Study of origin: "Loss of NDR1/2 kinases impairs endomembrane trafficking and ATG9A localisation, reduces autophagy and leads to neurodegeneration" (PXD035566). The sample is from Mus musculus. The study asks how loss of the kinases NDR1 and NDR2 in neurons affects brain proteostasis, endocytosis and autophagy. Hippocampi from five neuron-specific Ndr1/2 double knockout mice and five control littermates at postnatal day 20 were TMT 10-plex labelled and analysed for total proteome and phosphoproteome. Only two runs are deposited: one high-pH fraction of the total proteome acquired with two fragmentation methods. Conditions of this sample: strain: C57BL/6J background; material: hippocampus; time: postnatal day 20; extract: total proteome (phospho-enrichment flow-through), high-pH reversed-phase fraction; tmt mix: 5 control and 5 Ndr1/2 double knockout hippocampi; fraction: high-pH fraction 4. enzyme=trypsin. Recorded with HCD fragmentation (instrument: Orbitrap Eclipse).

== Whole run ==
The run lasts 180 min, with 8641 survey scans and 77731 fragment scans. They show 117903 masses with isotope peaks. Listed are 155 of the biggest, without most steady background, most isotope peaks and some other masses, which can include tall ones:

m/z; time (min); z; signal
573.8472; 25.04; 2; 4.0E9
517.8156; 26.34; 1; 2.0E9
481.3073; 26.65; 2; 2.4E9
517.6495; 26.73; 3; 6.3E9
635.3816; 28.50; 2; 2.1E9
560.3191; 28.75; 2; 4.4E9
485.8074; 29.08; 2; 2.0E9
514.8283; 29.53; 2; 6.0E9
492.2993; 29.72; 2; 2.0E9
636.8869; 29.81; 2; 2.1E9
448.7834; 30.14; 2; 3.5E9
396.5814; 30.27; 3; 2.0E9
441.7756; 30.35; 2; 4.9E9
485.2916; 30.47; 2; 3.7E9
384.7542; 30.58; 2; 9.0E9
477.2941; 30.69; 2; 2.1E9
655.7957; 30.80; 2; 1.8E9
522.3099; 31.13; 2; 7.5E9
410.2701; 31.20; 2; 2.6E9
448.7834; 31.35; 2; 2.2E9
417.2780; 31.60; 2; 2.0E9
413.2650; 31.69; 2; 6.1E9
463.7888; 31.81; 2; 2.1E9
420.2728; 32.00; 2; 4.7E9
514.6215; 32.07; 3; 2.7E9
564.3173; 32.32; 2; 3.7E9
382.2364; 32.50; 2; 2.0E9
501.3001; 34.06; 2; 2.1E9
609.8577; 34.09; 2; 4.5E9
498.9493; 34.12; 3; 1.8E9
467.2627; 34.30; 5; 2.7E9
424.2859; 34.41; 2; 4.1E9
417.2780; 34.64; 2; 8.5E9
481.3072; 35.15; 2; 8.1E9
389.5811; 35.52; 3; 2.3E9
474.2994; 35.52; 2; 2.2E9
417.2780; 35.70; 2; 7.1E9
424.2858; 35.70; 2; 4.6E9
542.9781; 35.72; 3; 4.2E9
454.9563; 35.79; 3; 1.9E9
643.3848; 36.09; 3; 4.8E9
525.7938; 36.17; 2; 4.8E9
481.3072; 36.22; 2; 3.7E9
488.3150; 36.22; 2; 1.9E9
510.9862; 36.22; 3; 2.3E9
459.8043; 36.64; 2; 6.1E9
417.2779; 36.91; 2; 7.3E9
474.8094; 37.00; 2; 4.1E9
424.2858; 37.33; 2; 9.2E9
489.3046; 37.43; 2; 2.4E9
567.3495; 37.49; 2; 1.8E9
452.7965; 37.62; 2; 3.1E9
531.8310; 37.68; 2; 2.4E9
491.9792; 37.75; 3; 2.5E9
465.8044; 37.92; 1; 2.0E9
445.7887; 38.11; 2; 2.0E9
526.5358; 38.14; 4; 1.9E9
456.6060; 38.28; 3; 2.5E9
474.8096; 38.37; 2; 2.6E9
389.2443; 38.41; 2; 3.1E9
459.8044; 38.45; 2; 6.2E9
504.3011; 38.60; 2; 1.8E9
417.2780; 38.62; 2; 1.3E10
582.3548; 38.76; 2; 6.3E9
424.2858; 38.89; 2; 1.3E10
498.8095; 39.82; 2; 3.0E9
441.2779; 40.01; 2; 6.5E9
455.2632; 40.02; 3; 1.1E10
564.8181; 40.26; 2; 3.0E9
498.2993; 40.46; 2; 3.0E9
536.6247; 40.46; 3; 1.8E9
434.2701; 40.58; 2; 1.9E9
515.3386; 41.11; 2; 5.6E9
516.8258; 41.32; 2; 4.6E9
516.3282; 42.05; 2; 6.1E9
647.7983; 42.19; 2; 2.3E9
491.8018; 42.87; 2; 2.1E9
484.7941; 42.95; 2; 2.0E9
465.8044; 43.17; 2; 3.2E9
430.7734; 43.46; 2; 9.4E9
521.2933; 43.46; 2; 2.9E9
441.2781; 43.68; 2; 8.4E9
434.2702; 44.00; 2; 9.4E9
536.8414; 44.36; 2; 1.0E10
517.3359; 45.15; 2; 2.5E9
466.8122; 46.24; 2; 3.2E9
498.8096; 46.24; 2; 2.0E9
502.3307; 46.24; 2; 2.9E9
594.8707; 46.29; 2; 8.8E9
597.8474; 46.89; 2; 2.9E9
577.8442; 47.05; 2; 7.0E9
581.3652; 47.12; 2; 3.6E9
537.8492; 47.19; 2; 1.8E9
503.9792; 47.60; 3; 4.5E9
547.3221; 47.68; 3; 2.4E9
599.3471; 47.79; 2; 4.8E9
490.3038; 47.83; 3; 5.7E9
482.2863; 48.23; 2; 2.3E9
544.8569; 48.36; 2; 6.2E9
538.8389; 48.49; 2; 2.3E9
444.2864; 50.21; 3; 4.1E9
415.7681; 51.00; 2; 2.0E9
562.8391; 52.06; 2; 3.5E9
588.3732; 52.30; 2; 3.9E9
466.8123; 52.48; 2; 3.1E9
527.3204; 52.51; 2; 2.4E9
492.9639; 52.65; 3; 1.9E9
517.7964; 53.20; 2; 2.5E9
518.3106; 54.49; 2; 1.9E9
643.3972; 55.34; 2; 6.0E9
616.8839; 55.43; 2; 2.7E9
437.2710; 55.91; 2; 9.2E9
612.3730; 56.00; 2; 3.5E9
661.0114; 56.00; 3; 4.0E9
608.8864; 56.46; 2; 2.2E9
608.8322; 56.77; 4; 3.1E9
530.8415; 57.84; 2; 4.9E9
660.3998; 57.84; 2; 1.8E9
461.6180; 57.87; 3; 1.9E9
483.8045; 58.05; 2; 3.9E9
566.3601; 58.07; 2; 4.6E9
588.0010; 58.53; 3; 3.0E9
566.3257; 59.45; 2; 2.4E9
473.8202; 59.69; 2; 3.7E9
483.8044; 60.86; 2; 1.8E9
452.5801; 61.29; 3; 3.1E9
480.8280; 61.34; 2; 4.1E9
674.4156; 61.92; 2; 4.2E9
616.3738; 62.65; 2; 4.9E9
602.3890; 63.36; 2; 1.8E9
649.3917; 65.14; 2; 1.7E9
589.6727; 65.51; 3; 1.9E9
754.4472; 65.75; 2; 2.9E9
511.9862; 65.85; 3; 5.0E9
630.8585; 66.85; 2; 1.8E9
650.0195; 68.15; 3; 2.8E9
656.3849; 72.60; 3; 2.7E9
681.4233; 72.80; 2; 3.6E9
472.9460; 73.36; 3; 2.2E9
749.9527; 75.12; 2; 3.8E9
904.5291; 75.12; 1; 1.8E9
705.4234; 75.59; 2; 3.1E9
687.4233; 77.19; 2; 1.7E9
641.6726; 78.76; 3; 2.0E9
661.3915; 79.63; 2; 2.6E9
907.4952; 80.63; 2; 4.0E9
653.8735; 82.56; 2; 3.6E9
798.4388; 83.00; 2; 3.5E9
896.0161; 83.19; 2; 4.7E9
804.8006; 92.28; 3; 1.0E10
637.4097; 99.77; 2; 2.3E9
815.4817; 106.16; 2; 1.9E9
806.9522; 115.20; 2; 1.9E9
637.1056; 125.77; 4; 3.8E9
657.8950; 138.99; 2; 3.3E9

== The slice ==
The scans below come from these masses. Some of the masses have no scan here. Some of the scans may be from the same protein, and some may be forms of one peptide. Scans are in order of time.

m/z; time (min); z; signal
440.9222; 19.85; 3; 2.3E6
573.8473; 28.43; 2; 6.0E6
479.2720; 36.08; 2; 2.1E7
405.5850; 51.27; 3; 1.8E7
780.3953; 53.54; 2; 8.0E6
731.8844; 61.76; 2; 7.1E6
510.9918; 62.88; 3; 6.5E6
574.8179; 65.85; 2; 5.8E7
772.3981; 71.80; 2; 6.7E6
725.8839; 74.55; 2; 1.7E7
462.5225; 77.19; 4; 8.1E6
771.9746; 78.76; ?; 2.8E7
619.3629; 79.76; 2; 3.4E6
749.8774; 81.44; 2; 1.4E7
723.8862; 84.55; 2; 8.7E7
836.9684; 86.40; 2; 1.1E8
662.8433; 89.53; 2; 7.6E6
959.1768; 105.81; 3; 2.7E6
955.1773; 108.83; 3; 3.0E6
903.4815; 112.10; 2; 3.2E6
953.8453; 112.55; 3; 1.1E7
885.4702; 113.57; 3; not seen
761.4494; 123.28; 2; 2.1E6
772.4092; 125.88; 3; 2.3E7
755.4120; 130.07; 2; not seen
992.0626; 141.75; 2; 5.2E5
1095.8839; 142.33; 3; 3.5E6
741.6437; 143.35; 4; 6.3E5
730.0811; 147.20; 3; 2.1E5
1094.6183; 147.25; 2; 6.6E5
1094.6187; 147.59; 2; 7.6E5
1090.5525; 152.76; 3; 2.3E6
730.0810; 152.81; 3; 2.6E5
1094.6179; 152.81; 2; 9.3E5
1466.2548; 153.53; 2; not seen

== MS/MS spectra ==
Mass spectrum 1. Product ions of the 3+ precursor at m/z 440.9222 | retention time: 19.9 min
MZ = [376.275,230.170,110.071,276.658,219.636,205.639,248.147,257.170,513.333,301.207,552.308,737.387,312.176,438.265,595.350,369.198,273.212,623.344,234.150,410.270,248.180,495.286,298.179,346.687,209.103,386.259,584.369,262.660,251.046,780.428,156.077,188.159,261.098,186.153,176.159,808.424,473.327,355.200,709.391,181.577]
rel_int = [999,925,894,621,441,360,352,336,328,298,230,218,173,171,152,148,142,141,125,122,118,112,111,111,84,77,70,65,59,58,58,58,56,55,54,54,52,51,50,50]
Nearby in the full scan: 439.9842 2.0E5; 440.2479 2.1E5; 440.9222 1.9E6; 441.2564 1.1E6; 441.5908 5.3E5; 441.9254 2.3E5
Ion assignments:
- immonium H, 110.071
- int(AH), 209.103
- b2^2, 219.636
- whole tag, 230.170
- b3^2, 248.147
- y2^2, 257.170
- a1, 273.212
- b4^2, 276.658
- b1, 301.207
- b5^2, 312.176
- b6^2, 369.198
- y1, 376.275
- a2, 410.270
- b2, 438.265
- b3, 495.286
- y2, 513.333
- b4, 552.308
- y3, 584.369
- a5, 595.350
- b5, 623.344
- a6, 709.391
- b6, 737.387
- a7, 780.428
- b7, 808.424
ID: (tmt)-AHGGANAHK(tmt)
Estimated probability: 99%
Protein: Intraflagellar transport protein 172 homolog (Ift172, Q6VH22)

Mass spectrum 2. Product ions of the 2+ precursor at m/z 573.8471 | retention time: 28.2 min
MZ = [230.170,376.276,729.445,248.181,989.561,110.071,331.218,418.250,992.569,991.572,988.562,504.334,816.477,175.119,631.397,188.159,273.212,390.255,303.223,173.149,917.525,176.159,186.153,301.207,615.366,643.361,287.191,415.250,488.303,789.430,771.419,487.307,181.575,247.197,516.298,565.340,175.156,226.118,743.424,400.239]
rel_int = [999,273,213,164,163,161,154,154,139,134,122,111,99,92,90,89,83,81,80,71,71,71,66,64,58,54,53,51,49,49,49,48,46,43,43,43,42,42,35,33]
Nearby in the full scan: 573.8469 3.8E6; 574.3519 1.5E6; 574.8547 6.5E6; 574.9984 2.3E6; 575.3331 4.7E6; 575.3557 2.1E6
Ion assignments:
- whole tag, 230.170
- a1, 273.212
- b1, 301.207
- y1, 376.276
- b2, 415.250
- a3, 488.303
- b3, 516.298
- precursor-17^2, 565.340
- y4, 631.397
- a6, 743.424
- b6, 771.419
ID: (tmt)-ANTPSAK(tmt)
Estimated probability: 95%
Protein: Frizzled-6 (Fzd6, Q61089)

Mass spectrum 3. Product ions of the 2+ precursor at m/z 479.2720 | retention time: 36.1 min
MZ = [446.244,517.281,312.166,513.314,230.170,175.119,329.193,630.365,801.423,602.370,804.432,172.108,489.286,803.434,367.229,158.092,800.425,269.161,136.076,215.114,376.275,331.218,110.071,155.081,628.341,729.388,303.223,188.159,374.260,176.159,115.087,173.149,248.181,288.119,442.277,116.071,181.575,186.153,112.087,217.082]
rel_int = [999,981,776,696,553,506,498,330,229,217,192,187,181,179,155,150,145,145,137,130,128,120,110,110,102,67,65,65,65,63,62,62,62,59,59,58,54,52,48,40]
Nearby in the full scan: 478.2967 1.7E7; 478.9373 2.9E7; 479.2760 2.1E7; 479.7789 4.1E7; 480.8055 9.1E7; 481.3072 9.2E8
Ion assignments: no assignments
ID: unknown
Seems to contain ions of: (tmt)-TDAIPGR (2+), giving y1 175.119, y3 329.193, y4 442.277, b2 446.244, y5 513.314, b3 517.281, y6 628.341, b4 630.365

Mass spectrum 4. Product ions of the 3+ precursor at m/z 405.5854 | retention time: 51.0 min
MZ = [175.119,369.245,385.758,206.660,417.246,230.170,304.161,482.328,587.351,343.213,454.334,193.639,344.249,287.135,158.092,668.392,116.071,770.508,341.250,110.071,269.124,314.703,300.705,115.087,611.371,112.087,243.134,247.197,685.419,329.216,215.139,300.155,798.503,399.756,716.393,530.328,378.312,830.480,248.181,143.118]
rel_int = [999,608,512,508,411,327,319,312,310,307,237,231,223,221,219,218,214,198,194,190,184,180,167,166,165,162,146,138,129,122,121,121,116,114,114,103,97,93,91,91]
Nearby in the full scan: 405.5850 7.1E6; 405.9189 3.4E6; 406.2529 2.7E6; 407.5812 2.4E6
Ion assignments:
- immonium R-17, 112.087
- y1-17, 158.092
- y1, 175.119
- b1^2, 193.639
- int(IE-28), 215.139
- whole tag, 230.170
- int(IE), 243.134
- y2-17, 287.135
- int(IEG), 300.155
- y2, 304.161
- b3^2, 314.703
- b4^2, 343.213
- b5^2, 399.756
- y3, 417.246
- b2-17, 482.328
- y4, 530.328
- y5, 587.351
- b3-17, 611.371
- b4-17, 668.392
- b4, 685.419
- y6, 716.393
- a5, 770.508
- b5, 798.503
ID: (tmt)-RIEGLIER
Estimated probability: 99%
Protein: Cullin-3 (Cul3, Q9JLV5)

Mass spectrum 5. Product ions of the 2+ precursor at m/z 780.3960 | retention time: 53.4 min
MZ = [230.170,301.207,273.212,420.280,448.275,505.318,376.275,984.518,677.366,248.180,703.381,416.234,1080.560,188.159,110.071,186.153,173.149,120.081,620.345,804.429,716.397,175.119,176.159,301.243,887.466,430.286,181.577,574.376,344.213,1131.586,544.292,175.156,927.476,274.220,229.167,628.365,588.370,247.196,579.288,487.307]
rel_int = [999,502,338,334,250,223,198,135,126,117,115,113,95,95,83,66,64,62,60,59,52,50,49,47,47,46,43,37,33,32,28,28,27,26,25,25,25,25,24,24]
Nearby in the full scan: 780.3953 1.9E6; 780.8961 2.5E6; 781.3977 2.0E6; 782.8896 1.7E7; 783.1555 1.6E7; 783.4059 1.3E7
Ion assignments:
- immonium F, 120.081
- whole tag, 230.170
- a1, 273.212
- b1, 301.207
- y1, 376.275
- a2, 420.280
- b2, 448.275
- y2-18, 487.307
- y2, 505.318
- y3, 620.345
- b4-64, 628.365
- y4-64, 703.381
- y5-64, 804.429
ID: (tmt)-AFPM(ox)TM(ox)DEK(tmt)
Estimated probability: 99%
Protein: Cullin-3 (Cul3, Q9JLV5)

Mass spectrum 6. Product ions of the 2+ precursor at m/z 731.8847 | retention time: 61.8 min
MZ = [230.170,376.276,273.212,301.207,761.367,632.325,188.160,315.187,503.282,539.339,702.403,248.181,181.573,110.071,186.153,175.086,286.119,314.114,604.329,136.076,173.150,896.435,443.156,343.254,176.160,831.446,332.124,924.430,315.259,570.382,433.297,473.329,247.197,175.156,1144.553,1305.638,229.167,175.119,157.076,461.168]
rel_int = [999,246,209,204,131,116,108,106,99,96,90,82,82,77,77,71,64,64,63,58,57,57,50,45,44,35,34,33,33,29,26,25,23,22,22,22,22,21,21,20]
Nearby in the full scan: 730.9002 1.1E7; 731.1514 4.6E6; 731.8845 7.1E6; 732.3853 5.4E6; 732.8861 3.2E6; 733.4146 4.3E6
Ion assignments:
- immonium Y, 136.076
- whole tag, 230.170
- a1, 273.212
- b1, 301.207
- y1, 376.276
- int(W(ox)EE-18), 443.156
- int(W(ox)EE), 461.168
- b2, 503.282
- y2, 539.339
- a3, 604.329
- b3, 632.325
- y3, 702.403
- b4, 761.367
- y4, 831.446
- a5, 896.435
- b5, 924.430
- y6-18, 1144.553
ID: (tmt)-AW(ox)EEYYK(tmt)
Estimated probability: 90%
Protein: Far upstream element-binding protein 2 (Khsrp, Q3U0V1) (or a close relative)

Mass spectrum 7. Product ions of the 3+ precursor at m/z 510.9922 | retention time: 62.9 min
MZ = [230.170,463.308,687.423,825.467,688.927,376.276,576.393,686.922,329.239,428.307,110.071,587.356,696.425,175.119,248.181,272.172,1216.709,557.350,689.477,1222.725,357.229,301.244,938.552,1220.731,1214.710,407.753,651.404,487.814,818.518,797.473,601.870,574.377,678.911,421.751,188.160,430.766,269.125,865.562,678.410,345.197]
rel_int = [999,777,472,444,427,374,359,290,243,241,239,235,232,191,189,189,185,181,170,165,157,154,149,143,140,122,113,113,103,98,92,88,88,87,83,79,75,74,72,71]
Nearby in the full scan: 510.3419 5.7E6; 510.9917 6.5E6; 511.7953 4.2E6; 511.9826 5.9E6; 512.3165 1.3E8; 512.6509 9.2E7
Ion assignments:
- whole tag, 230.170
- a1, 301.244
- b1, 329.239
- b4^2, 357.229
- y1, 376.276
- b5^2, 421.751
- b2, 428.307
- y2, 463.308
- y6^2, 487.814
- b3, 557.350
- y3, 576.393
- y8^2, 601.870
- y4, 689.477
- b4-17, 696.425
- y5, 818.518
- b5-17, 825.467
- b6-17, 938.552
ID: (tmt)-VVERELISK(tmt)
Estimated probability: 99%
Protein: Cullin-3 (Cul3, Q9JLV5)

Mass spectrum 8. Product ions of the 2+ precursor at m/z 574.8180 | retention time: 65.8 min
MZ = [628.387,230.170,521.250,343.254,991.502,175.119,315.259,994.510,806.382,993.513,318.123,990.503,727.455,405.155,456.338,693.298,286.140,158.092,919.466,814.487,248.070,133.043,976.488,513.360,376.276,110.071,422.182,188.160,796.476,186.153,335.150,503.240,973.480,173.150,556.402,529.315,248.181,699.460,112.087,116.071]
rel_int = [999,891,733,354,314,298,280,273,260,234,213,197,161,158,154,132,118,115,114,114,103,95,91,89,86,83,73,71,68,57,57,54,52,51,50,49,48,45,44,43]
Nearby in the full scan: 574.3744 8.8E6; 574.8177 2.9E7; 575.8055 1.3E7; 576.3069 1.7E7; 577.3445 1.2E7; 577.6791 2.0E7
Ion assignments:
- immonium R-17, 112.087
- immonium C(cam), 133.043
- y1-17, 158.092
- y1, 175.119
- whole tag, 230.170
- int(SC(cam)), 248.070
- int(LGD), 286.140
- a1, 315.259
- y2-17, 318.123
- y2, 335.150
- b1, 343.254
- y3-17, 405.155
- y3, 422.182
- b2, 456.338
- y4-18, 503.240
- b3, 513.360
- y4, 521.250
- b4, 628.387
- y6, 693.298
- a5, 699.460
- b5, 727.455
- b6-18, 796.476
- y7, 806.382
- b6, 814.487
ID: (tmt)-LLGDVSC(cam)R
Estimated probability: 99%
Protein: G-protein coupled receptor 37-like 1 (Gpr37l1, Q99JG2)

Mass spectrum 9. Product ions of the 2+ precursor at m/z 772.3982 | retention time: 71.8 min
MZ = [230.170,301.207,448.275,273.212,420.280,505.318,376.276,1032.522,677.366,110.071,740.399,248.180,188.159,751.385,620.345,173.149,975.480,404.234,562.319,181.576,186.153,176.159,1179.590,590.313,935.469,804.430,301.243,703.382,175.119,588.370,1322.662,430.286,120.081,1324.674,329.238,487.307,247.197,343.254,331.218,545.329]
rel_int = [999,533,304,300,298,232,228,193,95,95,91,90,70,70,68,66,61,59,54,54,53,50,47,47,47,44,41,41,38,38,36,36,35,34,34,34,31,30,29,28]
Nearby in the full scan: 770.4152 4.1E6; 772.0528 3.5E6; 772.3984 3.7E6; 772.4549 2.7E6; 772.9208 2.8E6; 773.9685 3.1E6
Against scan 5, the neutral mass is about 16.00 Da lighter. Recurring here: scan 5's b1, b2, y1, y2 and y3.
Ion assignments:
- immonium F, 120.081
- whole tag, 230.170
- a1, 273.212
- b1, 301.207
- y1, 376.276
- a2, 420.280
- b2, 448.275
- y2-18, 487.307
- y2, 505.318
- b3, 545.329
- y3, 620.345
- precursor-64^2, 740.399
- y4, 751.385
- y6-64, 935.469
- b7-64, 975.480
- y7-64, 1032.522
- y8-64, 1179.590
ID: (tmt)-AFPM(ox)TMDEK(tmt)
Estimated probability: 98%
Protein: Cullin-3 (Cul3, Q9JLV5)

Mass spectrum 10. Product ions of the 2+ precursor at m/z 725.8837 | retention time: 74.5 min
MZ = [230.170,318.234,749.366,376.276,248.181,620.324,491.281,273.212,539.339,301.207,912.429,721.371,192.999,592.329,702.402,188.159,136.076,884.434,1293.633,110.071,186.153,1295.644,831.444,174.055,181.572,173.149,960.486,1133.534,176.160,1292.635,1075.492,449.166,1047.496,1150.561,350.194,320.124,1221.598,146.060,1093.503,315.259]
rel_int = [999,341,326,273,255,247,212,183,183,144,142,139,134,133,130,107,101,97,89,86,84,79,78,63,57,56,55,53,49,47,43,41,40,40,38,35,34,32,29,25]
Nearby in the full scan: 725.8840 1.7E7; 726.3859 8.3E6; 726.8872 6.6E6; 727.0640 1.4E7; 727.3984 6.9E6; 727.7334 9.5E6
Against scan 6, the neutral mass is about 12.00 Da lighter. Recurring here: scan 6's b1, y1, y2, y3 and y4. Shifted by that mass: that scan's b2 to 491.281, b3 to 620.324, b4 to 749.366, b5 to 912.429.
Ion assignments:
- immonium Y, 136.076
- whole tag, 230.170
- a1, 273.212
- b1, 301.207
- int(W(kyn)E), 320.124
- y1, 376.276
- int(W(kyn)EE), 449.166
- b2, 491.281
- y2, 539.339
- a3, 592.329
- b3, 620.324
- y3, 702.402
- a4, 721.371
- b4, 749.366
- y4, 831.444
- a5, 884.434
- b5, 912.429
- y5, 960.486
- a6, 1047.496
- b6, 1075.492
- y6-17, 1133.534
- y6, 1150.561
ID: (tmt)-AW(kyn)EEYYK(tmt)
Estimated probability: 90%
Protein: Far upstream element-binding protein 2 (Khsrp, Q3U0V1) (or a close relative)

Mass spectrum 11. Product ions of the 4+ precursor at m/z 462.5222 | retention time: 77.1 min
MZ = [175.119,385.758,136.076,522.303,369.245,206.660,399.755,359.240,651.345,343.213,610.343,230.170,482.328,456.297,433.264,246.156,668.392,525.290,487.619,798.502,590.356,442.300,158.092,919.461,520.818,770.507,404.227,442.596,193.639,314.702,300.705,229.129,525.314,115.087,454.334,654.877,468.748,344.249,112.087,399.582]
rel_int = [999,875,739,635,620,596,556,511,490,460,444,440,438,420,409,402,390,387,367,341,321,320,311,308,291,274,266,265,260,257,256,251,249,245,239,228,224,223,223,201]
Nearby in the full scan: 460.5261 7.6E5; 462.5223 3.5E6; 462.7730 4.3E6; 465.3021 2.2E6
Compared with scan 4, this peptide measures about 632.33 Da heavier. The peaks in common include scan 4's b1^2, b3^2, b4^2, b5, b5^2 and y1.
Ion assignments:
- immonium R-17, 112.087
- immonium Y, 136.076
- y1-17, 158.092
- y1, 175.119
- b1^2, 193.639
- y2-17, 229.129
- whole tag, 230.170
- y2, 246.156
- b3^2, 314.702
- b4^2, 343.213
- y3, 359.240
- b8^3, 399.582
- b5^2, 399.755
- y6^2, 404.227
- b9^3, 442.596
- b6^2, 456.297
- y7^2, 468.748
- b2-17, 482.328
- b7^2, 520.818
- y4, 522.303
- y8^2, 525.290
- b8-17^2, 590.356
- y10^2, 610.343
- y5, 651.345
- b9-17^2, 654.877
- b4-17, 668.392
- a5, 770.507
- b5, 798.502
- y7-17, 919.461
ID: (tmt)-RIEGLIEREYLAR
Estimated probability: 99%
Protein: Cullin-3 (Cul3, Q9JLV5)

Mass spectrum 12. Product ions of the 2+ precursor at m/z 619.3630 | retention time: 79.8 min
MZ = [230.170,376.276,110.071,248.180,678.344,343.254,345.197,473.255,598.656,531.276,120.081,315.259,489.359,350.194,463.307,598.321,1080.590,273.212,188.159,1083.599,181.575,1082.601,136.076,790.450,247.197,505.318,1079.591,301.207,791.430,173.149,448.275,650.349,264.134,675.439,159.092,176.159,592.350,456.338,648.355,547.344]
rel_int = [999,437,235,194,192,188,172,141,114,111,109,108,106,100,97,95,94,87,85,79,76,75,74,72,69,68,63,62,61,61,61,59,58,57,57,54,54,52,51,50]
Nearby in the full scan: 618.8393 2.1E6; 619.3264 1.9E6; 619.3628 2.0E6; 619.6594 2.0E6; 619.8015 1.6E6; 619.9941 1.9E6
Ion assignments:
- immonium F, 120.081
- whole tag, 230.170
- a1, 273.212
- b1, 301.207
- y1, 376.276
- b3, 473.255
- y2, 505.318
ID: (tmt)-AGDLFEK(tmt)
Estimated probability: 60%
Protein: Intraflagellar transport protein 172 homolog (Ift172, Q6VH22), if the peptide is right

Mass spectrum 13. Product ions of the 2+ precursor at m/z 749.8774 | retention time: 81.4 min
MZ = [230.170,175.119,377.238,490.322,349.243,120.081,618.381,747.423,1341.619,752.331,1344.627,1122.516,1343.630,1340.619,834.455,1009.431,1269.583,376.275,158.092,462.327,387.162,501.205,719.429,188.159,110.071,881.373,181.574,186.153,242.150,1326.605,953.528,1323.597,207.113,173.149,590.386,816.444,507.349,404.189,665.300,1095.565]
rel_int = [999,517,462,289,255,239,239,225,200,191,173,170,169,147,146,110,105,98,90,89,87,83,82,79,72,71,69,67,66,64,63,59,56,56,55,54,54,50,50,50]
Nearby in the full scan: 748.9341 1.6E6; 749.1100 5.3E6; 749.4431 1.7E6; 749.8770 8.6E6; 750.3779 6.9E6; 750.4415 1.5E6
Ion assignments:
- immonium F, 120.081
- y1-17, 158.092
- y1, 175.119
- whole tag, 230.170
- int(LQ), 242.150
- a1, 349.243
- b1, 377.238
- y3-17, 387.162
- y3, 404.189
- a2, 462.327
- b2, 490.322
- y4-17, 501.205
- a3, 590.386
- b3, 618.381
- y5, 665.300
- a4, 719.429
- b4, 747.423
- y6, 752.331
- b5-18, 816.444
- b5, 834.455
- y7, 881.373
- y8, 1009.431
- b7, 1095.565
- y9, 1122.516
ID: (tmt)-FLQESFNNDR
Estimated probability: 99%
Protein: Cullin-3 (Cul3, Q9JLV5)

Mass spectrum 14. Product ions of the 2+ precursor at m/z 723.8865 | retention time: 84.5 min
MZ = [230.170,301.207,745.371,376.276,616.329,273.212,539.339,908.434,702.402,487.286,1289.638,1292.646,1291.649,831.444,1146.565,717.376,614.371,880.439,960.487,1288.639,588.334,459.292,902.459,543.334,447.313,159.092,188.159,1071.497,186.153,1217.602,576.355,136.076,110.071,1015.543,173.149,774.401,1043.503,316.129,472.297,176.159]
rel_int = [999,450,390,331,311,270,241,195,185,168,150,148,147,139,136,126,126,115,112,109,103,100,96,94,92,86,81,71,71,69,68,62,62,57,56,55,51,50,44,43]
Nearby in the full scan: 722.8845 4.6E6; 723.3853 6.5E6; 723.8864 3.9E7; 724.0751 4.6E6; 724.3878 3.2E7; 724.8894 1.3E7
Compared with scan 10, this peptide measures about 3.99 Da lighter. Shared peaks include that scan's b1, y1, y2, y3, y4 and y5. Shifted by that mass: that scan's b2 to 487.286, b3 to 616.329, b4 to 745.371, b5 to 908.434, b6 to 1071.497.
Ion assignments:
- immonium Y, 136.076
- immonium W, 159.092
- whole tag, 230.170
- a1, 273.212
- b1, 301.207
- int(WE), 316.129
- y1, 376.276
- a2, 459.292
- b2, 487.286
- y2, 539.339
- a3, 588.334
- b3, 616.329
- y3, 702.402
- a4, 717.376
- b4, 745.371
- y4, 831.444
- a5, 880.439
- b5, 908.434
- y5, 960.487
- a6, 1043.503
- b6, 1071.497
- y6, 1146.565
ID: (tmt)-AWEEYYK(tmt)
Estimated probability: 99%
Protein: Far upstream element-binding protein 2 (Khsrp, Q3U0V1) (or a close relative)

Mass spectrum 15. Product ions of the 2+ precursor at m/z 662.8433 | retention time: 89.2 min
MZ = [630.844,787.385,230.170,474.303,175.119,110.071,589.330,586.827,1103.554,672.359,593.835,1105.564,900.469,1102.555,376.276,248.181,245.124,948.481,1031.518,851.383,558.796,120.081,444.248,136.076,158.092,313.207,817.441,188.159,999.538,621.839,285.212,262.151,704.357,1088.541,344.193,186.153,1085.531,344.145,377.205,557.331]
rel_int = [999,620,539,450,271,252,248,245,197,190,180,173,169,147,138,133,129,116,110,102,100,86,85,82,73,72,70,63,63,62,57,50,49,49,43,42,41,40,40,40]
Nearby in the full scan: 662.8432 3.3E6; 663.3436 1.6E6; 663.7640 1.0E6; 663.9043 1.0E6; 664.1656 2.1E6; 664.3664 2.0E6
Ion assignments:
- y1-17, 158.092
- y1, 175.119
- whole tag, 230.170
- y2-17, 245.124
- y2, 262.151
- int(LDD), 344.145
- y3-17, 344.193
- b1, 377.205
- b2-64, 444.248
- y4, 474.303
- b3-64, 557.331
- y5, 589.330
- precursor-64^2, 630.844
- b4-64, 672.359
- y6, 704.357
- b5-64, 787.385
- y7, 817.441
- b5, 851.383
- b6-64, 900.469
- y8, 948.481
- b7-64, 999.538
ID: (tmt)-M(ox)MLDDIVSR
Estimated probability: 98%
Protein: Far upstream element-binding protein 2 (Khsrp, Q3U0V1)

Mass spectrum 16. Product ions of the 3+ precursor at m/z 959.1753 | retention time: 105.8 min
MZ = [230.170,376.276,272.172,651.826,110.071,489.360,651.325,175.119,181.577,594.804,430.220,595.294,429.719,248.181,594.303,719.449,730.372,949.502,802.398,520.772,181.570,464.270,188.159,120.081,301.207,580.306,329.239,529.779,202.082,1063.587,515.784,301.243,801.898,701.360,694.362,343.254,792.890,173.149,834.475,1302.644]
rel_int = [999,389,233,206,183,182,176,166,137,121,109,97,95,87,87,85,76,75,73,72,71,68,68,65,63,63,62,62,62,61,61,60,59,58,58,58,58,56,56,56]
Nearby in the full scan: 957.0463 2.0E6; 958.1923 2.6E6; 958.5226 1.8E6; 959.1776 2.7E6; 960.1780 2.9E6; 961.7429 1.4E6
Ion assignments:
- whole tag, 230.170
- y1, 376.276
- y2, 489.360
- b6-18^2, 520.772
- b6^2, 529.779
- b7^2, 594.303
- b7^2 isotope, 594.804
- b8^2, 651.325
- b8^2 isotope, 651.826
- y4, 719.449
- y17^3, 730.372
- b11-17^2, 792.890
- y5, 834.475
- y6, 949.502
ID: (tmt)-W(ox)RVENQENVSNLVIDDTELK(tmt)
Estimated probability: 35%
Protein: Adenylyl cyclase-associated protein 1 (Cap1, P40124), if the peptide is right

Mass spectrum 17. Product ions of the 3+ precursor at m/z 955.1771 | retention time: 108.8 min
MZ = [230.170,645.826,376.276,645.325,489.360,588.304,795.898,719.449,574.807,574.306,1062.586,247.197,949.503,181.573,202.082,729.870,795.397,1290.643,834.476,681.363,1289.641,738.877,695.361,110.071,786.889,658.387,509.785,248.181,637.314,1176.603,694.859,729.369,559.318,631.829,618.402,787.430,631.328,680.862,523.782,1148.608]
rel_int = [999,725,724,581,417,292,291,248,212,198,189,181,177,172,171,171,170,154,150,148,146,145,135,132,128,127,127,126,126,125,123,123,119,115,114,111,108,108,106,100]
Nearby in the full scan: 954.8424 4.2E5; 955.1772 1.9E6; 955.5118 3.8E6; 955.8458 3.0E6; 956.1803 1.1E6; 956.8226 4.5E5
Ion assignments:
- int(SN), 202.082
- whole tag, 230.170
- y1, 376.276
- y2, 489.360
- b6^2, 523.782
- b2-17, 559.318
- b7^2, 588.304
- y3, 618.402
- b8^2, 645.325
- b8^2 isotope, 645.826
- b3-17, 658.387
- b9^2, 694.859
- b9^2 isotope, 695.361
- y4, 719.449
- b10-18^2, 729.369
- b10-18^2 isotope, 729.870
- b11-17^2, 786.889
- b4-17, 787.430
- b11^2, 795.397
- b11^2 isotope, 795.898
- y5, 834.476
- y6, 949.503
- y7, 1062.586
- b8, 1289.641
- b8 isotope, 1290.643
ID: (tmt)-W(kyn)RVENQENVSNLVIDDTELK(tmt)
Estimated probability: 90%
Protein: Adenylyl cyclase-associated protein 1 (Cap1, P40124)

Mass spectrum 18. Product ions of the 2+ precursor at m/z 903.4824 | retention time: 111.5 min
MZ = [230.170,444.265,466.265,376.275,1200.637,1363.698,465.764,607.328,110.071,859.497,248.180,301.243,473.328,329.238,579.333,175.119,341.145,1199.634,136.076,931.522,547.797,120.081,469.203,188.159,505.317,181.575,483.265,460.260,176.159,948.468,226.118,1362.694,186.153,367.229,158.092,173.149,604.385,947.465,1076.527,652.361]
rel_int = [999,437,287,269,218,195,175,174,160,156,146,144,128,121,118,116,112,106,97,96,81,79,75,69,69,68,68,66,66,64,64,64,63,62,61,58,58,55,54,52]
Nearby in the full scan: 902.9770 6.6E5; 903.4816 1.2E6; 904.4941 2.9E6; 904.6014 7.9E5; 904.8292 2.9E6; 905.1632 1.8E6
Ion assignments: no assignments
ID: no peptide assigned

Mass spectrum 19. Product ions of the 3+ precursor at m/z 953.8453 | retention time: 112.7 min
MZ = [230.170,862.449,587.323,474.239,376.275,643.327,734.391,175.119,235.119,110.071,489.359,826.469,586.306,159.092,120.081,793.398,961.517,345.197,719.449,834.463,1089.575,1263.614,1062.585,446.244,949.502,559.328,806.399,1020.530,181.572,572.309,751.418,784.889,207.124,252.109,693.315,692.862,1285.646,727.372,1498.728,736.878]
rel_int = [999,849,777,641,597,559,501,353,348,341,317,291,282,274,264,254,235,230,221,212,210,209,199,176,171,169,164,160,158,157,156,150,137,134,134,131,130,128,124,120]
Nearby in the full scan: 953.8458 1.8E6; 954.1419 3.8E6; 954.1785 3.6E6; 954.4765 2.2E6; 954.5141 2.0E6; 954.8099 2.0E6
Relative to scan 17, this peptide measures about 4.00 Da lighter. Shared peaks include scan 17's y1, y2, y4, y6 and y7. Moved by the same mass, divided by the ion's charge: that scan's b7^2 to 586.306, b8 to 1285.646, b8^2 to 643.327, b9^2 to 692.862, b11^2 to 793.398.
Ion assignments:
- immonium W, 159.092
- whole tag, 230.170
- y1, 376.275
- y2, 489.359
- b7^2, 586.306
- b8^2, 643.327
- b9^2, 692.862
- y4, 719.449
- b10-18^2, 727.372
- b11-17^2, 784.889
- b11^2, 793.398
- y6, 949.502
- y7, 1062.585
- b8, 1285.646
ID: (tmt)-WRVENQENVSNLVIDDTELK(tmt)
Estimated probability: 99%
Protein: Adenylyl cyclase-associated protein 1 (Cap1, P40124)

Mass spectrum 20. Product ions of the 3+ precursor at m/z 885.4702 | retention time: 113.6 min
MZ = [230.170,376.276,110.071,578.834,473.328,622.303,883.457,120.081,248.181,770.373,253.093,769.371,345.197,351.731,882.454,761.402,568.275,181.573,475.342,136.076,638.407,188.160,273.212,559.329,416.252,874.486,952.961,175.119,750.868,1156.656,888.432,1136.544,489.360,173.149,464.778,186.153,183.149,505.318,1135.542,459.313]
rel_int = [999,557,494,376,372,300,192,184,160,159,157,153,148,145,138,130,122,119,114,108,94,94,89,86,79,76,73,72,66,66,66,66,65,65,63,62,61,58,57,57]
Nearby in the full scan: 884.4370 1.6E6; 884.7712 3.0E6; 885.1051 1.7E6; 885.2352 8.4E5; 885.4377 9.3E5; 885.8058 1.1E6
Ion assignments:
- immonium F, 120.081
- immonium Y, 136.076
- whole tag, 230.170
- b1, 345.197
- y1, 376.276
- y2, 475.342
- y3, 638.407
- b11^2, 750.868
- b13^2, 888.432
ID: (tmt)-DC(cam)PSGRLNLEEFQQLYVK(tmt)
Estimated probability: 90%
Protein: Visinin-like protein 1 (Vsnl1, P62761)

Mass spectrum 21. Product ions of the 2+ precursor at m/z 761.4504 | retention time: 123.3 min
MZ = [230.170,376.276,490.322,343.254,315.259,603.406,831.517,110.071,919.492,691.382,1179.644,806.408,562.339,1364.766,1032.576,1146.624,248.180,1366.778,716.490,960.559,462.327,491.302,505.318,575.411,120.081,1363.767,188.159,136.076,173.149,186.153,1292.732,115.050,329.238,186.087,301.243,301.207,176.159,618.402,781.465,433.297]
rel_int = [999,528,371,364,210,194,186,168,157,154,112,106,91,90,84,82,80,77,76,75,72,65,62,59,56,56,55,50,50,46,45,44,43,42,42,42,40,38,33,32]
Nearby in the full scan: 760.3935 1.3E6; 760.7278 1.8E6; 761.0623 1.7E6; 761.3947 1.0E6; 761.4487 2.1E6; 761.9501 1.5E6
Ion assignments:
- immonium F, 120.081
- whole tag, 230.170
- a1, 315.259
- b1, 343.254
- y1, 376.276
- a2, 462.327
- b2, 490.322
- y2, 491.302
- y3, 562.339
- a3, 575.411
- b3, 603.406
- y4, 691.382
- b4, 716.490
- y5, 806.408
- b5, 831.517
- y6, 919.492
- b6, 960.559
- y7, 1032.576
- b8, 1146.624
- y8, 1179.644
ID: (tmt)-LFILDEADK(tmt)
Estimated probability: 99%
Protein: Probable ATP-dependent RNA helicase DDX20 (Ddx20, Q9JJY4)

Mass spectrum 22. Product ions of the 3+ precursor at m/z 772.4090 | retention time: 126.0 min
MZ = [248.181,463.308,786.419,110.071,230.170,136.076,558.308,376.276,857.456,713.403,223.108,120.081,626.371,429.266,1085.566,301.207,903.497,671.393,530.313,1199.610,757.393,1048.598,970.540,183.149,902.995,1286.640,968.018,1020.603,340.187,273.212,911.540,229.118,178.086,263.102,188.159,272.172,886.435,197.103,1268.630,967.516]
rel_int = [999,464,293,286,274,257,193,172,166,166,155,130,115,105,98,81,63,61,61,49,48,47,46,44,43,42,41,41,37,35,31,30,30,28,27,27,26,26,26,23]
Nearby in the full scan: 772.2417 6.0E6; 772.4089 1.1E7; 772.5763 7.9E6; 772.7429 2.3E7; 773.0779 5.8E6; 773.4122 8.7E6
Ion assignments: no assignments
ID: no peptide assigned

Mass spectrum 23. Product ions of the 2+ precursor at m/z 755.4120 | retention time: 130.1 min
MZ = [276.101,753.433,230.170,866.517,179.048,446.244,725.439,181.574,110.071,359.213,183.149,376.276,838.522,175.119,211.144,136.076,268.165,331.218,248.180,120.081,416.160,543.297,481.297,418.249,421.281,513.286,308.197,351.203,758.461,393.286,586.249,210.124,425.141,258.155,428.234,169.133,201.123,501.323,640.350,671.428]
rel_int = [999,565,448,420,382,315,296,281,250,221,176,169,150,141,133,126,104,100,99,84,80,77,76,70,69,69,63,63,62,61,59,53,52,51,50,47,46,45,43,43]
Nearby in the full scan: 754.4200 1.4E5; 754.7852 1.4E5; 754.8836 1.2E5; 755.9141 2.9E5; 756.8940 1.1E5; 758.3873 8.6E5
Ion assignments:
- y1, 179.048
- int(PL-28), 183.149
- int(PL), 211.144
- whole tag, 230.170
- int(PLG), 268.165
- y2, 276.101
- int(PPL), 308.197
- a1, 331.218
- b1, 359.213
- y4-18, 416.160
- a2, 418.249
- int(PPLL), 421.281
- b2-18, 428.234
- b2, 446.244
- b3, 543.297
- b4, 640.350
- a5, 725.439
- b5, 753.433
- a6, 838.522
- b6, 866.517
ID: (tmt)-ESPPLLPLGTPC(cam)
Estimated probability: 99%
Protein: G-protein coupled receptor 37-like 1 (Gpr37l1, Q99JG2)

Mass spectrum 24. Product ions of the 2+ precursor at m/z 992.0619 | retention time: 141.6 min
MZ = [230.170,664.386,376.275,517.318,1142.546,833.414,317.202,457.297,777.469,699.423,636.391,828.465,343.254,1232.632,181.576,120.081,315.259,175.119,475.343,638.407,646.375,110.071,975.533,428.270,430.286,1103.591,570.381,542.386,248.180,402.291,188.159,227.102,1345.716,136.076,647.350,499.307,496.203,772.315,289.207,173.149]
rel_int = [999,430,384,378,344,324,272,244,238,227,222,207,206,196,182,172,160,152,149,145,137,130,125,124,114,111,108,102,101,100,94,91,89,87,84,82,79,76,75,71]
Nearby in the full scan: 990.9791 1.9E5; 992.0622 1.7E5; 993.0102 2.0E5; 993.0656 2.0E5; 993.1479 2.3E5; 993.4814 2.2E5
Against scan 20, this peptide measures about 671.28 Da lighter. Recurring here: scan 20's y1, y2 and y3.
Ion assignments:
- immonium F, 120.081
- immonium Y, 136.076
- whole tag, 230.170
- a1, 315.259
- b1, 343.254
- y1, 376.275
- b2, 457.297
- y2, 475.343
- a3, 542.386
- b3, 570.381
- y3, 638.407
- b4, 699.423
- b5, 828.465
- b6, 975.533
- b7, 1103.591
- b8, 1232.632
- b9, 1345.716
ID: (tmt)-LNLEEFQQ(deam)LYVK(tmt)
Estimated probability: 95%
Protein: Visinin-like protein 1 (Vsnl1, P62761)

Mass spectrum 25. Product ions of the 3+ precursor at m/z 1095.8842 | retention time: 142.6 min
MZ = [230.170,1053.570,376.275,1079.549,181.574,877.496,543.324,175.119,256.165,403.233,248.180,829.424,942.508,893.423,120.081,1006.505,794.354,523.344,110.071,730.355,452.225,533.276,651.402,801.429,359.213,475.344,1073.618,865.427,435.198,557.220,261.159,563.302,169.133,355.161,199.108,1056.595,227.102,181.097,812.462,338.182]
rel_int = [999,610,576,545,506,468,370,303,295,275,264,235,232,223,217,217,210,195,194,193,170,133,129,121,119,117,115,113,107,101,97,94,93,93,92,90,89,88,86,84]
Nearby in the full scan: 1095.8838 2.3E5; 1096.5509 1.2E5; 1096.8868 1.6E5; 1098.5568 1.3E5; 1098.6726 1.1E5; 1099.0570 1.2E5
Ion assignments:
- immonium F, 120.081
- whole tag, 230.170
- int(PEQ), 355.161
- y1, 376.275
- y2, 523.344
- b3, 533.276
- int(PTEGGD), 557.220
- y3, 651.402
- b5-64, 730.355
- b5, 794.354
- b6-64, 829.424
- a6, 865.427
- y5, 877.496
- b6, 893.423
- b7-64, 942.508
- b7, 1006.505
- y7-17, 1056.595
- y7, 1073.618
ID: (tmt)-SSEM(ox)NVLIPTEGGDFNEFPVPEQFK(tmt)
Estimated probability: 90%
Protein: Adenylyl cyclase-associated protein 1 (Cap1, P40124)

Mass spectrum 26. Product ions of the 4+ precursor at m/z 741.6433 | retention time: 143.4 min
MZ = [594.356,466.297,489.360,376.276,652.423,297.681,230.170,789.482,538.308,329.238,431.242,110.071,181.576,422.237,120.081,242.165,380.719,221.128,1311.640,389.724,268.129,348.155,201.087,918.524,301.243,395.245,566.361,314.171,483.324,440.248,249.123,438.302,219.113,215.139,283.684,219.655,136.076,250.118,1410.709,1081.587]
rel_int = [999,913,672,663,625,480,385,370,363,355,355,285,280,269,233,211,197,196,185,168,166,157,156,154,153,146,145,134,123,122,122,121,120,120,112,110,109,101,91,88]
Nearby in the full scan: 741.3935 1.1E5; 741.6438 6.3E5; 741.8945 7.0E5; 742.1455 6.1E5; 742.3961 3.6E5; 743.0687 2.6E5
Ion assignments:
- immonium H, 110.071
- immonium F, 120.081
- immonium Y, 136.076
- int(AE), 201.087
- int(TL), 215.139
- int(FA), 219.113
- int(TF-28), 221.128
- whole tag, 230.170
- int(TF), 249.123
- b3^2, 297.681
- a1, 301.243
- int(AEL), 314.171
- b1, 329.238
- int(FAE), 348.155
- y1, 376.276
- b5-18^2, 380.719
- b5^2, 389.724
- y4^2, 395.245
- b6-18^2, 431.242
- a2, 438.302
- b6^2, 440.248
- b2, 466.297
- y2, 489.360
- b8-18^2, 538.308
- a3, 566.361
- b3, 594.356
- y3, 652.423
- y4, 789.482
- y5, 918.524
- y6, 1081.587
- y8, 1311.640
- y9, 1410.709
ID: (tmt)-VHQPSTLTFAELVDDYEHYIK(tmt)
Estimated probability: 99%
Protein: Probable ATP-dependent RNA helicase DDX20 (Ddx20, Q9JJY4)

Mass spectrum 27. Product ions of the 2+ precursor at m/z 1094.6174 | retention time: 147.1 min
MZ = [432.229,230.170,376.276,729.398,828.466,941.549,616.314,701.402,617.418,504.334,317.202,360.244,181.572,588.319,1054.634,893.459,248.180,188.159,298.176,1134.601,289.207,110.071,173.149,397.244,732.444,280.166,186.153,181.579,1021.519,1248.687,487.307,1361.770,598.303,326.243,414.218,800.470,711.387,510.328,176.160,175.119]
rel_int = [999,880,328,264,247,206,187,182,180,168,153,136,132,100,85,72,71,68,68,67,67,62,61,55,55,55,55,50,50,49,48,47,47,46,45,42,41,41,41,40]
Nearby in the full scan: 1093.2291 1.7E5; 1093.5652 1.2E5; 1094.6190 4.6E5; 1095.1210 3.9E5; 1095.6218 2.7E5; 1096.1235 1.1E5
Ion assignments:
- whole tag, 230.170
- int(PSI-18), 280.166
- a1, 289.207
- int(PSI), 298.176
- b1, 317.202
- int(IVL), 326.243
- y1, 376.276
- int(PSIV), 397.244
- b2-18, 414.218
- b2, 432.229
- y2-17, 487.307
- y2, 504.334
- int(PSIVL), 510.328
- a4, 588.319
- b4-18, 598.303
- b4, 616.314
- y3, 617.418
- a5, 701.402
- b5-18, 711.387
- b5, 729.398
- y4, 732.444
- a6, 800.470
- b6, 828.466
- b7, 941.549
- y6, 1021.519
- b8, 1054.634
- y7, 1134.601
ID: (tmt)-SDPSIVLLLQ(deam)C(cam)DIQK(tmt)
Estimated probability: 95%
Protein: Visinin-like protein 1 (Vsnl1, P62761)

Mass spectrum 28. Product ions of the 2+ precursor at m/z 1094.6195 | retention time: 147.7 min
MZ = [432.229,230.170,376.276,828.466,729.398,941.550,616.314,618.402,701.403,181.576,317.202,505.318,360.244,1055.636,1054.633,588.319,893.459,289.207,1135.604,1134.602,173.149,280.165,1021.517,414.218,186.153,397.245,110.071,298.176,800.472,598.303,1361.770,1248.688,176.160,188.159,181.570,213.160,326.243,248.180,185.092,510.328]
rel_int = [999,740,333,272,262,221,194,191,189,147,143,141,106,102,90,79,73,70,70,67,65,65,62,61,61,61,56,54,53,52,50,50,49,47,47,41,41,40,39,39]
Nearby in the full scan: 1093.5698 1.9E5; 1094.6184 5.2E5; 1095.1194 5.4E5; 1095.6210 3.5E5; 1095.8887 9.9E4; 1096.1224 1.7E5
Same precursor as scan 27. A modification may sit on another residue here, which would move the fragments between the two sites. The peaks in common include scan 27's b4, b5, b6, b7, b8, y1, y6 and y7.
Ion assignments:
- int(PS), 185.092
- int(IV), 213.160
- whole tag, 230.170
- int(PSI-18), 280.165
- a1, 289.207
- int(PSI), 298.176
- b1, 317.202
- int(IVL), 326.243
- y1, 376.276
- int(PSIV), 397.245
- b2-18, 414.218
- b2, 432.229
- y2, 505.318
- int(PSIVL), 510.328
- a4, 588.319
- b4-18, 598.303
- b4, 616.314
- y3, 618.402
- a5, 701.403
- b5, 729.398
- a6, 800.472
- b6, 828.466
- y5, 893.459
- b7, 941.550
- y6, 1021.517
- b8, 1054.633
- b8 isotope, 1055.636
- y7, 1134.602
- y7 isotope, 1135.604
ID: (tmt)-SDPSIVLLLQC(cam)DIQ(deam)K(tmt)
Estimated probability: 99%
Protein: Visinin-like protein 1 (Vsnl1, P62761)

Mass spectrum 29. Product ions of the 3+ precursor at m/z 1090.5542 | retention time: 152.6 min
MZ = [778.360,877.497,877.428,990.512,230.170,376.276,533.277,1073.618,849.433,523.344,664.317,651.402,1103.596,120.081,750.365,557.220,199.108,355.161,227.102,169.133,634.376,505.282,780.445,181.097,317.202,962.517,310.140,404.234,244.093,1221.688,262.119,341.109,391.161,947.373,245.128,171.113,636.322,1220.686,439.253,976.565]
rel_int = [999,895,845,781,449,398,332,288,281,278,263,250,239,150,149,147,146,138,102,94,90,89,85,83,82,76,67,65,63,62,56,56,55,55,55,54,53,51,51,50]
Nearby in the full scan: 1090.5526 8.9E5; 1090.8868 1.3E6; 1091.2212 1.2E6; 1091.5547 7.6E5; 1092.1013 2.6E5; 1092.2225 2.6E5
Compared with scan 25, the neutral mass is about 15.99 Da lighter. The peaks in common include that scan's b3, y1, y2, y3, y5 and y7. Shifted by that mass: scan 25's b5 to 778.360, b6 to 877.428, b7 to 990.512.
Ion assignments:
- immonium F, 120.081
- int(PT-28), 171.113
- int(PT-18), 181.097
- int(PT), 199.108
- int(PE), 227.102
- whole tag, 230.170
- int(NE), 244.093
- int(FP), 245.128
- int(FN), 262.119
- b1, 317.202
- int(PEQ), 355.161
- y1, 376.276
- int(FNE), 391.161
- b2, 404.234
- y5^2, 439.253
- a3, 505.282
- y2, 523.344
- b3, 533.277
- int(PTEGGD), 557.220
- y3-17, 634.376
- a4, 636.322
- y3, 651.402
- b4, 664.317
- a5, 750.365
- b5, 778.360
- y4, 780.445
- a6, 849.433
- b6, 877.428
- y5, 877.497
- a7, 962.517
- y6, 976.565
- b7, 990.512
- y7, 1073.618
- b8, 1103.596
- y8, 1220.686
- y8 isotope, 1221.688
ID: (tmt)-SSEMNVLIPTEGGDFNEFPVPEQFK(tmt)
Estimated probability: 99%
Protein: Adenylyl cyclase-associated protein 1 (Cap1, P40124)

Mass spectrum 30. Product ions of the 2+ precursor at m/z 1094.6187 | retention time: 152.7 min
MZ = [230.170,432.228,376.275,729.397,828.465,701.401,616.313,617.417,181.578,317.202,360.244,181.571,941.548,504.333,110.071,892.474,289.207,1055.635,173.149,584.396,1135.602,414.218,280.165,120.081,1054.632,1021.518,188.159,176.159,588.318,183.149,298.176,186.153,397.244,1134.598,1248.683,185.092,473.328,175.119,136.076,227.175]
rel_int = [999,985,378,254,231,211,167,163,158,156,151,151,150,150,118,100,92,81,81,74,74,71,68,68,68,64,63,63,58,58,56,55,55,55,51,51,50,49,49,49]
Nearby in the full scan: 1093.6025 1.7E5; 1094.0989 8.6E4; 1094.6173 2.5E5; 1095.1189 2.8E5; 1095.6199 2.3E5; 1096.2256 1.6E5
The same precursor as scan 28, but 5 min later. A modification may sit on another residue here, which would move the fragments between the two sites. Shared peaks include that scan's b4, b5, b6, b7, b8, y1, y6 and y7.
Ion assignments:
- int(PS), 185.092
- int(LL), 227.175
- whole tag, 230.170
- int(PSI-18), 280.165
- a1, 289.207
- int(PSI), 298.176
- b1, 317.202
- y1, 376.275
- int(PSIV), 397.244
- b2-18, 414.218
- b2, 432.228
- y2, 504.333
- a4, 588.318
- b4, 616.313
- y3, 617.417
- a5, 701.401
- b5, 729.397
- b6, 828.465
- y5, 892.474
- b7, 941.548
- y6, 1021.518
- b8, 1054.632
- b8 isotope, 1055.635
- y7, 1134.598
- y7 isotope, 1135.602
ID: (tmt)-SDPSIVLLLQ(deam)C(cam)DIQK(tmt)
Estimated probability: 99%
Protein: Visinin-like protein 1 (Vsnl1, P62761)

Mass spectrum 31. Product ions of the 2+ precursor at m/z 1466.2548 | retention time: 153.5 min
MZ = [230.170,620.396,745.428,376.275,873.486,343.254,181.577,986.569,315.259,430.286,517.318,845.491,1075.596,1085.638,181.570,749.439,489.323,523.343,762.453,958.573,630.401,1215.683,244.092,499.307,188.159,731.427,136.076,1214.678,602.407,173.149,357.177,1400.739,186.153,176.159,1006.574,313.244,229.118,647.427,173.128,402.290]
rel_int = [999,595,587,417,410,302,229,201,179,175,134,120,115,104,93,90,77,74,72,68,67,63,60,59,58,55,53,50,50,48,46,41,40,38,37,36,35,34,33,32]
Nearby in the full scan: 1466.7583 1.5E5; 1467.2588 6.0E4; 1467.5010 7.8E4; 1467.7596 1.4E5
Ion assignments: no assignments
ID: no peptide assigned

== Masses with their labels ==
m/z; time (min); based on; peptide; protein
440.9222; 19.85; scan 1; (tmt)-AHGGANAHK(tmt); Ift172
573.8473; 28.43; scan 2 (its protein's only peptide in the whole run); (tmt)-ANTPSAK(tmt); Fzd6 (rests on one peptide)
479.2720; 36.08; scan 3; unlabelled; -
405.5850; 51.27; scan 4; (tmt)-RIEGLIER; Cul3
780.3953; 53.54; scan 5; (tmt)-AFPM(ox)TM(ox)DEK(tmt); Cul3
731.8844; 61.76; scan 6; (tmt)-AW(ox)EEYYK(tmt); Khsrp (or a close relative)
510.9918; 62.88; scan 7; (tmt)-VVERELISK(tmt); Cul3
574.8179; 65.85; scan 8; (tmt)-LLGDVSC(cam)R; Gpr37l1
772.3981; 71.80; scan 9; (tmt)-AFPM(ox)TMDEK(tmt); Cul3
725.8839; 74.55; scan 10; (tmt)-AW(kyn)EEYYK(tmt); Khsrp (or a close relative)
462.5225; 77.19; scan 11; (tmt)-RIEGLIEREYLAR; Cul3
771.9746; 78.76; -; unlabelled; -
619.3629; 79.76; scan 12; (tmt)-AGDLFEK(tmt) (uncertain); Ift172, if the peptide is right
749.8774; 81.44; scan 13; (tmt)-FLQESFNNDR; Cul3
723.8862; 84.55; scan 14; (tmt)-AWEEYYK(tmt); Khsrp (or a close relative)
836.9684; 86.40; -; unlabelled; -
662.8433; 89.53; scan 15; (tmt)-M(ox)MLDDIVSR; Khsrp
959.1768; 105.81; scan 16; (tmt)-W(ox)RVENQENVSNLVIDDTELK(tmt) (only a guess); Cap1, if the peptide is right
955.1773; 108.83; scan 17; (tmt)-W(kyn)RVENQENVSNLVIDDTELK(tmt); Cap1
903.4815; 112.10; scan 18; unlabelled; -
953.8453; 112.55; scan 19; (tmt)-WRVENQENVSNLVIDDTELK(tmt); Cap1
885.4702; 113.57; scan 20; (tmt)-DC(cam)PSGRLNLEEFQQLYVK(tmt); Vsnl1
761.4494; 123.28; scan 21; (tmt)-LFILDEADK(tmt); Ddx20
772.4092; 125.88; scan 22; unlabelled; -
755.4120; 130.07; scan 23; (tmt)-ESPPLLPLGTPC(cam); Gpr37l1
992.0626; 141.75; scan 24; (tmt)-LNLEEFQQ(deam)LYVK(tmt); Vsnl1
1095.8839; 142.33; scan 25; (tmt)-SSEM(ox)NVLIPTEGGDFNEFPVPEQFK(tmt); Cap1
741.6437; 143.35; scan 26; (tmt)-VHQPSTLTFAELVDDYEHYIK(tmt); Ddx20
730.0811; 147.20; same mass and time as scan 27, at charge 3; (tmt)-SDPSIVLLLQ(deam)C(cam)DIQK(tmt); Vsnl1
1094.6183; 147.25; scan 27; (tmt)-SDPSIVLLLQ(deam)C(cam)DIQK(tmt); Vsnl1
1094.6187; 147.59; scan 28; (tmt)-SDPSIVLLLQC(cam)DIQ(deam)K(tmt); Vsnl1
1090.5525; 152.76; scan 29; (tmt)-SSEMNVLIPTEGGDFNEFPVPEQFK(tmt); Cap1
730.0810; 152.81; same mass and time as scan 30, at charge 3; (tmt)-SDPSIVLLLQ(deam)C(cam)DIQK(tmt); Vsnl1
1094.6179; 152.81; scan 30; (tmt)-SDPSIVLLLQ(deam)C(cam)DIQK(tmt); Vsnl1
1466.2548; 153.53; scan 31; unlabelled; -

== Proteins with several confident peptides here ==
- Scans 4, 5, 7, 9, 11 and 13: 5 peptides of Cullin-3 (Cul3, Q9JLV5). These scans cover residues 20-28, 263-271, 355-364 and 744-756 of its 768 residues.
- Scans 6, 10, 14 and 15: 2 peptides of Far upstream element-binding protein 2 (Khsrp, Q3U0V1). These scans cover residues 207-215 and 622-628 of its 748 residues. 1 of the peptides could also come from a close relative.
- Scans 8 and 23: 2 peptides of G-protein coupled receptor 37-like 1 (Gpr37l1, Q99JG2). These scans cover residues 197-204 and 470-481 of its 481 residues.
- Scans 17, 19, 25 and 29: 2 peptides of Adenylyl cyclase-associated protein 1 (Cap1, P40124). These scans cover residues 328-347 and 433-457 of its 474 residues. Scan 16 may belong here too.
- Scans 20, 24, 27, 28 and 30: 3 peptides of Visinin-like protein 1 (Vsnl1, P62761). These scans cover residues 37-54 and 177-191 of its 191 residues.
- Scans 21 and 26: 2 peptides of Probable ATP-dependent RNA helicase DDX20 (Ddx20, Q9JJY4). These scans cover residues 208-216 and 584-604 of its 825 residues.